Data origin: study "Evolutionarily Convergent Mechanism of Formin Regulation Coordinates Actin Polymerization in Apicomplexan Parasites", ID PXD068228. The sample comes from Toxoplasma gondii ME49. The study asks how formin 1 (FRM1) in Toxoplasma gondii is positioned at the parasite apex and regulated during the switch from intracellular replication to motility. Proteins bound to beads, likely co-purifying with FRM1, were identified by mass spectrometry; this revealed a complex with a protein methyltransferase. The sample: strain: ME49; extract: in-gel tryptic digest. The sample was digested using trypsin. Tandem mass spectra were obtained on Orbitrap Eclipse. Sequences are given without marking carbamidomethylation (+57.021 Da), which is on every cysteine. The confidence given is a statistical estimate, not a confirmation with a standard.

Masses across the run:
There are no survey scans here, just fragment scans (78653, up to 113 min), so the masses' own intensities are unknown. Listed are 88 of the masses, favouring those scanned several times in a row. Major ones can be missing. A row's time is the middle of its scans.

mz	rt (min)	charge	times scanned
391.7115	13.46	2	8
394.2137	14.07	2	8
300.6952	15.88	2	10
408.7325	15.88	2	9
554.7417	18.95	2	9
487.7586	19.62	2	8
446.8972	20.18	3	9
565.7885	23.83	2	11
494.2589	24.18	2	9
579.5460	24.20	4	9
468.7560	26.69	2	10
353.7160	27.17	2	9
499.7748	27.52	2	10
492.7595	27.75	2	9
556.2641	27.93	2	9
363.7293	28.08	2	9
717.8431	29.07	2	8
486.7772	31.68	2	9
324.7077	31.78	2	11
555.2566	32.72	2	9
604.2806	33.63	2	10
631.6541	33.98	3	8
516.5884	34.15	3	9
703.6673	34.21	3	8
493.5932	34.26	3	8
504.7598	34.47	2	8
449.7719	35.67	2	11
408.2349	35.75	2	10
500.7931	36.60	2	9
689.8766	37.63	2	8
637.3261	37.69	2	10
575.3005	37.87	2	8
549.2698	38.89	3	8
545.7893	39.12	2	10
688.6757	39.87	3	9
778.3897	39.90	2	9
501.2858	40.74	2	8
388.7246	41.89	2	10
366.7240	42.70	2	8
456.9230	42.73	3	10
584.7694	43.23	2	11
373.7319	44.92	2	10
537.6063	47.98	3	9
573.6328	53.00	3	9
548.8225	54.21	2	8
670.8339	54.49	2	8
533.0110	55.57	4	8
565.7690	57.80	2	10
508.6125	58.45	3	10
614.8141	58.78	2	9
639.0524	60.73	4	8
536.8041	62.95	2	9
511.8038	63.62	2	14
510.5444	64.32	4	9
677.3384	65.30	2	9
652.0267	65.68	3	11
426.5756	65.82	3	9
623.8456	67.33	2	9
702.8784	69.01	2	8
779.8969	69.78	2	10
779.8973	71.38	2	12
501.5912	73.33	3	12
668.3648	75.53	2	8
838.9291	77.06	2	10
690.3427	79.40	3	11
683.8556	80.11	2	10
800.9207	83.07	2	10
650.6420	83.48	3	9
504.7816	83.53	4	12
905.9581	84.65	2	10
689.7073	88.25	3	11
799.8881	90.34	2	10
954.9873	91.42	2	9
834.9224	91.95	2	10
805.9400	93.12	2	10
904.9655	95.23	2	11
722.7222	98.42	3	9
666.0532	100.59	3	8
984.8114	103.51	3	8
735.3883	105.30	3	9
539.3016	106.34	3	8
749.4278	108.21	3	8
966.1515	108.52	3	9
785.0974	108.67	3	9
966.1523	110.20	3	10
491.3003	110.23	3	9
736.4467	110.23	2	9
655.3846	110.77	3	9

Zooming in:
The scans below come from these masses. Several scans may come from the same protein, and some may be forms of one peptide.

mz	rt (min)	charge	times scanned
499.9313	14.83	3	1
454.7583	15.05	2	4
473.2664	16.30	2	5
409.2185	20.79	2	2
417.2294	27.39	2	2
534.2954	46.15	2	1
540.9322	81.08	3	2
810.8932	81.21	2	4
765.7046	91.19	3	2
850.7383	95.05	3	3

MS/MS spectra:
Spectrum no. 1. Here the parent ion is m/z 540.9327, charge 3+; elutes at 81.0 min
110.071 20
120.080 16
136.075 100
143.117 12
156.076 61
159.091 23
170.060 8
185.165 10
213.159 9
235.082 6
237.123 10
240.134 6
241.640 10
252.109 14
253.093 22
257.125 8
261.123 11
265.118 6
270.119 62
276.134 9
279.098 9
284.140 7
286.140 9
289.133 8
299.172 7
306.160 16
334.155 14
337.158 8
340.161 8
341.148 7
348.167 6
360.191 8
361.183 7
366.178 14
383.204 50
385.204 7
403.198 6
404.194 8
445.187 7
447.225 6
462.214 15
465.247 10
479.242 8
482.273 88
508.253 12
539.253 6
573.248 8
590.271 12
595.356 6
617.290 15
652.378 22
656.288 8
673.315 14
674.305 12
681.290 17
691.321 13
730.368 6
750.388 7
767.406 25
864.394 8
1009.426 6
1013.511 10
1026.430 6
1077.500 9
Annotated peaks:
imm. H: 110.07
imm. F: 120.08
imm. Y: 136.08
y1: 156.08
imm. W: 159.09
internal IV-CO: 185.17
internal IV: 213.16
internal TY-CO: 237.12
y4++: 241.64
y2-H2O: 252.11
y2-NH3: 253.09
internal QQ: 257.13
internal TY: 265.12
y2: 270.12
internal FQ: 276.13
internal YD: 279.10
internal DGI: 286.14
a2: 306.16
b2: 334.16
y3-NH3: 366.18
y3: 383.20
internal FQQ: 404.19
b3-NH3: 445.19
b3: 462.21
y4-NH3: 465.25
y4: 482.27
b4-NH3: 573.25
b4: 590.27
y5: 595.36
y6: 652.38
b5-H2O: 673.32
b5: 691.32
y7: 767.41
y9-H2O: 1013.51
b8: 1026.43
Top candidate: WFQQTYDGIVLNH
ID confidence: confident
Could also be: none close

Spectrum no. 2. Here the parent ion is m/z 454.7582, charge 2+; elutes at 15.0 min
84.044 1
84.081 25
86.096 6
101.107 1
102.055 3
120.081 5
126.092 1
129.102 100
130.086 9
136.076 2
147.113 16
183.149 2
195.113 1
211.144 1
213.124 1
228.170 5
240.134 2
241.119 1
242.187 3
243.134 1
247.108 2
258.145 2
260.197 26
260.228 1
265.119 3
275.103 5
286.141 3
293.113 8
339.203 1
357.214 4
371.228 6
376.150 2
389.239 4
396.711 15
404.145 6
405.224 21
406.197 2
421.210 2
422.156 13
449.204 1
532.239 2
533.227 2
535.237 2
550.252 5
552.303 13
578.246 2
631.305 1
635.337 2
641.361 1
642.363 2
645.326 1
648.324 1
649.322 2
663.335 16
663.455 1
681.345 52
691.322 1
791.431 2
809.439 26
Annotated peaks:
imm. E-H2O: 84.04
imm. K-NH3: 84.08
imm. L/I: 86.10
imm. K: 101.11
imm. E: 102.06
y1-H2O: 129.10
y1-NH3: 130.09
imm. Y: 136.08
y1: 147.11
b2-NH3: 211.14
b2: 228.17
internal KE-H2O: 240.13
y2-H2O: 242.19
internal EL: 243.13
internal KE: 258.15
y2: 260.20
internal EY-CO: 265.12
internal EY-H2O: 275.10
internal EY: 293.11
b3-H2O: 339.20
b3: 357.21
y3-H2O: 371.23
y3: 389.24
y6-NH3++: 396.71
internal EYE-H2O: 404.15
y6++: 405.22
internal YEL: 406.20
internal KEY: 421.21
internal EYE: 422.16
internal EYEL: 535.24
internal KEYE: 550.25
y4: 552.30
b5-H2O: 631.31
b5: 649.32
y5-H2O: 663.34
y5: 681.35
y6-H2O: 791.43
y6: 809.44
Top candidate: VKEYELK
ID confidence: confident
Could also be: none close

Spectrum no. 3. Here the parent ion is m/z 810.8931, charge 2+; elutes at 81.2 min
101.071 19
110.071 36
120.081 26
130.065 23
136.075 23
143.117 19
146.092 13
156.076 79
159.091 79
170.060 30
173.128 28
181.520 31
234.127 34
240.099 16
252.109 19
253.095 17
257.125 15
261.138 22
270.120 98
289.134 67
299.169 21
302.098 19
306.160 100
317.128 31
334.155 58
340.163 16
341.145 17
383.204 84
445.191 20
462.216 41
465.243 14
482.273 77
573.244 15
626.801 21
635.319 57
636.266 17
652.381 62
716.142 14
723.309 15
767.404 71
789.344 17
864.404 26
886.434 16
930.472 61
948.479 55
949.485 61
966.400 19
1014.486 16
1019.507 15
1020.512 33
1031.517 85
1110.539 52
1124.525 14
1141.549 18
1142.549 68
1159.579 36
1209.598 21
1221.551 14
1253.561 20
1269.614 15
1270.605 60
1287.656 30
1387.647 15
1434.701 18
The same neutral mass as scan 1, at another charge and at about the same time. The peaks in common include scan 1's b2, b3, y1, y2, y3, y4, y6 and y7.
Annotated peaks:
imm. Q: 101.07
imm. H: 110.07
imm. F: 120.08
imm. Y: 136.08
y1: 156.08
imm. W: 159.09
y2-H2O: 252.11
y2-NH3: 253.10
internal QQ: 257.13
y2: 270.12
a2: 306.16
b2: 334.16
y3: 383.20
b3-NH3: 445.19
b3: 462.22
y4-NH3: 465.24
y4: 482.27
b4-NH3: 573.24
y11-H2O++: 635.32
y6: 652.38
y7: 767.40
y8: 930.47
y9-NH3: 1014.49
y9: 1031.52
y10-NH3: 1142.55
y10: 1159.58
b10-NH3: 1221.55
y11-H2O: 1269.61
y11-NH3: 1270.61
y12: 1434.70
Top candidate: WFQQTYDGIVLNH
ID confidence: confident
Could also be: none close

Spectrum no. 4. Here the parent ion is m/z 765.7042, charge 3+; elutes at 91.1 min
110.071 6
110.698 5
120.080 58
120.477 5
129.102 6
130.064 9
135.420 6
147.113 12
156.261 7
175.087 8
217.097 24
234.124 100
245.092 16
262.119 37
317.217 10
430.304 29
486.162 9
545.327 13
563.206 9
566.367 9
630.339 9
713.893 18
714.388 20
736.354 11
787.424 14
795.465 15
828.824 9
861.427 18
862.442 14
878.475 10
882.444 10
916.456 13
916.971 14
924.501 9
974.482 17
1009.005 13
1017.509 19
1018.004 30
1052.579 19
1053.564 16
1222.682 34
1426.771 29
Annotated peaks:
imm. H: 110.07
imm. F: 120.08
y1-H2O: 129.10
y1: 147.11
a2: 234.12
b2-NH3: 245.09
b2: 262.12
y3: 317.22
y4: 430.30
y5: 545.33
y13++: 713.89
y14++: 787.42
y7: 795.47
y17++: 916.46
y8: 924.50
y19-NH3++: 1009.01
y19++: 1017.51
y19++ M+1: 1018.00
y9: 1052.58
y11: 1222.68
y13: 1426.77
Top candidate: NFSDSGNFGFGIQEHIDLGIK
ID confidence: confident
Could also be: none close

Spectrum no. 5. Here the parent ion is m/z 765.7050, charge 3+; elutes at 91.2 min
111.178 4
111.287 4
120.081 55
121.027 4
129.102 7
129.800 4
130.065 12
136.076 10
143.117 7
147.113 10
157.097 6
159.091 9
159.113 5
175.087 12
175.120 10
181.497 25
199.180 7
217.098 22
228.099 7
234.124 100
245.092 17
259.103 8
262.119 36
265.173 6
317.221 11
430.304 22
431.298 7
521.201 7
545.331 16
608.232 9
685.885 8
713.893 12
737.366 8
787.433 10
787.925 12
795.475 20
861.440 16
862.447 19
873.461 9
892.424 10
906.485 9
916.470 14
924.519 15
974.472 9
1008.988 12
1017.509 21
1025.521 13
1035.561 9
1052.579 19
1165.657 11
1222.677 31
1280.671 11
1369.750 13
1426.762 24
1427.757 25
The same precursor as scan 4 and at about the same time. Recurring here: scan 4's y8, y9, y11, y13, y13++, y14++, y17++ and y19++.
Annotated peaks:
imm. F: 120.08
y1-H2O: 129.10
y1: 147.11
y3++: 159.11
a2: 234.12
b2-NH3: 245.09
internal SGN: 259.10
b2: 262.12
y3: 317.22
y4: 430.30
y5: 545.33
b6: 608.23
y13++: 713.89
y14++: 787.43
y7: 795.48
y17++: 916.47
y8: 924.52
y19-NH3++: 1008.99
y19++: 1017.51
y9-NH3: 1035.56
y9: 1052.58
y10: 1165.66
y11: 1222.68
y12: 1369.75
y13: 1426.76
y13 M+1: 1427.76
Top candidate: NFSDSGNFGFGIQEHIDLGIK
ID confidence: confident
Could also be: none close

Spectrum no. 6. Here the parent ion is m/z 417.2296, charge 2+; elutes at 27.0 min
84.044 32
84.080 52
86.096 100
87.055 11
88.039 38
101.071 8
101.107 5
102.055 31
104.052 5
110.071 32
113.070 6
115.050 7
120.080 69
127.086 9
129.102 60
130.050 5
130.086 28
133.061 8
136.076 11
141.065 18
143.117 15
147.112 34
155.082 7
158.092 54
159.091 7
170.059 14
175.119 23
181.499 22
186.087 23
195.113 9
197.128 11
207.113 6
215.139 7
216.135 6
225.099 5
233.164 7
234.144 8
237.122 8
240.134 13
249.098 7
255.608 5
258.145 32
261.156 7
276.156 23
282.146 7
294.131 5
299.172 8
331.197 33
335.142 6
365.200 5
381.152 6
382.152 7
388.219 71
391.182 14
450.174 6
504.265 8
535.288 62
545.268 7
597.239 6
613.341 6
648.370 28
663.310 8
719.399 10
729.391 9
Annotated peaks:
imm. K-NH3: 84.08
imm. L/I: 86.10
a1: 87.06
imm. K: 101.11
imm. F: 120.08
internal GP-CO: 127.09
y1-H2O: 129.10
y1-NH3: 130.09
y1: 147.11
internal GP: 155.08
a2: 158.09
b2: 186.09
y2-H2O: 216.14
y2: 234.14
b3-NH3: 282.15
b3: 299.17
y3: 331.20
y4: 388.22
y5: 535.29
y6: 648.37
Top candidate: NALFGPSK
ID confidence: confident
Could also be: none close

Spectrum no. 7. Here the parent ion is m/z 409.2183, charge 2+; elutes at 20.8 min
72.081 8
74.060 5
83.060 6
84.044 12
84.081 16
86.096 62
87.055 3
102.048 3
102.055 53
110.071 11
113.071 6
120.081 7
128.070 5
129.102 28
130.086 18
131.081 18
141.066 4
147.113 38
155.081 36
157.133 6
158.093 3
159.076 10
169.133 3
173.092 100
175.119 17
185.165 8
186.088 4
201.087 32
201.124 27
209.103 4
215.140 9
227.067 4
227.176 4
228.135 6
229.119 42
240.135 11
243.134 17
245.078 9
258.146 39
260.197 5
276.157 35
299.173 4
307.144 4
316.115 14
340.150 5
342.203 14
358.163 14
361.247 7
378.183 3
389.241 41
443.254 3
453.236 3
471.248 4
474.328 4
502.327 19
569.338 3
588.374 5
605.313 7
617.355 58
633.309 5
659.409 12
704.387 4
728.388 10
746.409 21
Annotated peaks:
imm. E-H2O: 84.04
imm. K-NH3: 84.08
imm. L/I: 86.10
imm. E: 102.06
y1-H2O: 129.10
y1-NH3: 130.09
y1: 147.11
a2: 173.09
b2: 201.09
internal DI-CO: 201.12
internal LE-CO: 215.14
internal ED-H2O: 227.07
internal IL: 227.18
internal DI: 229.12
internal LE: 243.13
internal ED: 245.08
y2-H2O: 258.15
y2: 276.16
b3: 316.12
internal EDI-H2O: 340.15
internal DIL: 342.20
internal EDI: 358.16
y3: 389.24
internal EDIL: 471.25
y4: 502.33
y5: 617.36
y6-H2O: 728.39
Top candidate: AEDILEK
ID confidence: confident
Could also be: none close

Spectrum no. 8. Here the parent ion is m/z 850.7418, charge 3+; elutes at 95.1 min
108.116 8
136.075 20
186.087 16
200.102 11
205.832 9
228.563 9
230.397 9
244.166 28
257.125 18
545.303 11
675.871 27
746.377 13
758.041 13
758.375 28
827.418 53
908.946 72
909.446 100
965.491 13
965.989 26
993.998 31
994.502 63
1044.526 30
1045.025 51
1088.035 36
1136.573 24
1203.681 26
Annotated peaks:
imm. Y: 136.08
y11++: 675.87
y14++: 827.42
y15++: 908.95
y15++ M+1: 909.45
y16++: 965.49
y16++ M+1: 965.99
y17++: 994.00
y17++ M+1: 994.50
y18++: 1044.53
y18++ M+1: 1045.03
y19++: 1088.04
y20++: 1136.57
y10: 1203.68
Top candidate: YDPSTGIYGMDFYVQLTRPGNR
ID confidence: fairly confident
Could also be: none close

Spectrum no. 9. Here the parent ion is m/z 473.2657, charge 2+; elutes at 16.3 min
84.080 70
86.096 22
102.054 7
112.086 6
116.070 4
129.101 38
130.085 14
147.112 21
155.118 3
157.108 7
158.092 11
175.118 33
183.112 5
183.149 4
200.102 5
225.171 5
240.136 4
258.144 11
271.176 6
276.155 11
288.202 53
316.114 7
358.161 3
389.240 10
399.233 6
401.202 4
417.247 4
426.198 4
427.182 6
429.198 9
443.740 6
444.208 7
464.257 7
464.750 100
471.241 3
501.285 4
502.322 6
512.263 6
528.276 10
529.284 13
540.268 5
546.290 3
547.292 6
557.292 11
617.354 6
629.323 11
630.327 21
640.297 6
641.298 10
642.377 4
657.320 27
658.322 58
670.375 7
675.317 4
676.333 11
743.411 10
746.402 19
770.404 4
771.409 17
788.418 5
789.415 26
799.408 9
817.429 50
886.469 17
Against scan 7, this peptide measures about 128.09 Da heavier. Shared peaks include that scan's y1, y2, y3, y4 and y5. Shifted by that mass: scan 7's b3 to 444.21 (b4 here).
Annotated peaks:
imm. K-NH3: 84.08
imm. L/I: 86.10
imm. E: 102.05
y1-H2O: 129.10
y1-NH3: 130.09
y1: 147.11
b2-NH3: 183.11
y2-H2O: 258.14
y2: 276.16
internal AED: 316.11
internal EDI: 358.16
y3: 389.24
b4-H2O: 426.20
b4-NH3: 427.18
internal AEDI: 429.20
b4: 444.21
precursor-H2O++: 464.26
precursor-NH3++: 464.75
internal EDIL: 471.24
y4: 502.32
b5-NH3: 540.27
b5: 557.29
y5: 617.35
a6: 642.38
b6: 670.38
y7: 817.43
Top candidate: KAEDILEK
ID confidence: confident
Could also be: none close

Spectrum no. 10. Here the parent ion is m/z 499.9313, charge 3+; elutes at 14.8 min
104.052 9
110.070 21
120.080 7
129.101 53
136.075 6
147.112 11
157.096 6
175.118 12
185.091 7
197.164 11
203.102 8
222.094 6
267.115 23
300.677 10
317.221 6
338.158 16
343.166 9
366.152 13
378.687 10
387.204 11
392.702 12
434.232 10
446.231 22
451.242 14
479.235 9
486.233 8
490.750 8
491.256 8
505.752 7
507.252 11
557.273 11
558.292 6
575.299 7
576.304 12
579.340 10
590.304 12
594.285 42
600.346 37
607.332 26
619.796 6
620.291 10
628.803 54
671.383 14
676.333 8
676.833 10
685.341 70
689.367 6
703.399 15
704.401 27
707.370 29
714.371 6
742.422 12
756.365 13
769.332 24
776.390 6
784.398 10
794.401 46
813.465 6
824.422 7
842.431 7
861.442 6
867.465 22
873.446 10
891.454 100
Annotated peaks:
imm. H: 110.07
internal PS-CO: 157.10
y1: 175.12
internal PS: 185.09
internal GGNH: 366.15
b8-H2O++: 387.20
y9++: 446.23
y10-H2O++: 505.75
y5: 507.25
b12++: 575.30
a6: 579.34
b6-NH3: 590.30
y6: 594.29
b6: 607.33
y13-H2O++: 619.80
y13-NH3++: 620.29
y13++: 628.80
y14-H2O++: 676.33
y14-NH3++: 676.83
y14++: 685.34
y7: 707.37
y8-H2O: 776.39
y8: 794.40
y9-H2O: 873.45
y9: 891.45
Top candidate: KLGGNHPSLSSASSR
ID confidence: confident
Could also be: none close

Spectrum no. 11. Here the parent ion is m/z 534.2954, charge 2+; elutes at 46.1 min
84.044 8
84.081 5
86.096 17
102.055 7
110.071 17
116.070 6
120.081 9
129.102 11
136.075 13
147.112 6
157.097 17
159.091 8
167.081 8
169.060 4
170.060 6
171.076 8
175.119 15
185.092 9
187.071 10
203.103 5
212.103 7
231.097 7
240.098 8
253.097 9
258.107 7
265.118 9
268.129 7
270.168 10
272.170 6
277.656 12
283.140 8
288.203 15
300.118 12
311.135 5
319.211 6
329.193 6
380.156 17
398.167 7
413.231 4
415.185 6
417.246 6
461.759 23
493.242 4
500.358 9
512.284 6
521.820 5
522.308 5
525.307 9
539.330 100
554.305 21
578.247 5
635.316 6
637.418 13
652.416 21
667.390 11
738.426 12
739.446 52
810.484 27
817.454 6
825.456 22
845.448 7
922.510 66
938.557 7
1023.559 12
Annotated peaks:
imm. E-H2O: 84.04
imm. L/I: 86.10
a1: 102.06
b2-H2O: 169.06
y1: 175.12
b2: 187.07
b3-H2O: 240.10
b3: 258.11
y5++: 270.17
y2: 272.17
b4-H2O: 311.14
y3: 329.19
b5-H2O: 398.17
y5-NH3: 522.31
y5: 539.33
y6: 652.42
y7: 739.45
y8: 810.48
Top candidate: EGAASLPLGPR
ID confidence: confident
Could also be: none close

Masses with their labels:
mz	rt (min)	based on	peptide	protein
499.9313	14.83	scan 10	KLGGNHPSLSSASSR	Transcription factor/nuclear export subunit 2 (S8F4P7)
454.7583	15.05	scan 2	VKEYELK	RPL11
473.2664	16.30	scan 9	KAEDILEK	RPL11
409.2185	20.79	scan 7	AEDILEK	RPL11
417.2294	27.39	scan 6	NALFGPSK	Transcription factor/nuclear export subunit 2 (S8F4P7)
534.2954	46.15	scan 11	EGAASLPLGPR	Transcription factor/nuclear export subunit 2 (S8F4P7)
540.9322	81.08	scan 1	WFQQTYDGIVLNH	RPL11
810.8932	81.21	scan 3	WFQQTYDGIVLNH	RPL11
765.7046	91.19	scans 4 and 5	NFSDSGNFGFGIQEHIDLGIK	RPL11
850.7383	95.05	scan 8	YDPSTGIYGMDFYVQLTRPGNR	RPL11

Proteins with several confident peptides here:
- Scans 1, 2, 3, 4, 5, 7, 8 and 9: 6 peptides of Ribosomal protein RPL11 (RPL11, A0A125YTH5). These scans cover residues 76-83, 87-93, 96-138 and 163-175 of its 175 residues.
- Scans 6, 10 and 11: 3 peptides of Transcription factor/nuclear export subunit 2 (TGME49_270930, S8F4P7). These scans cover residues 2613-2623, 2758-2772 and 2971-2978 of its 3000 residues.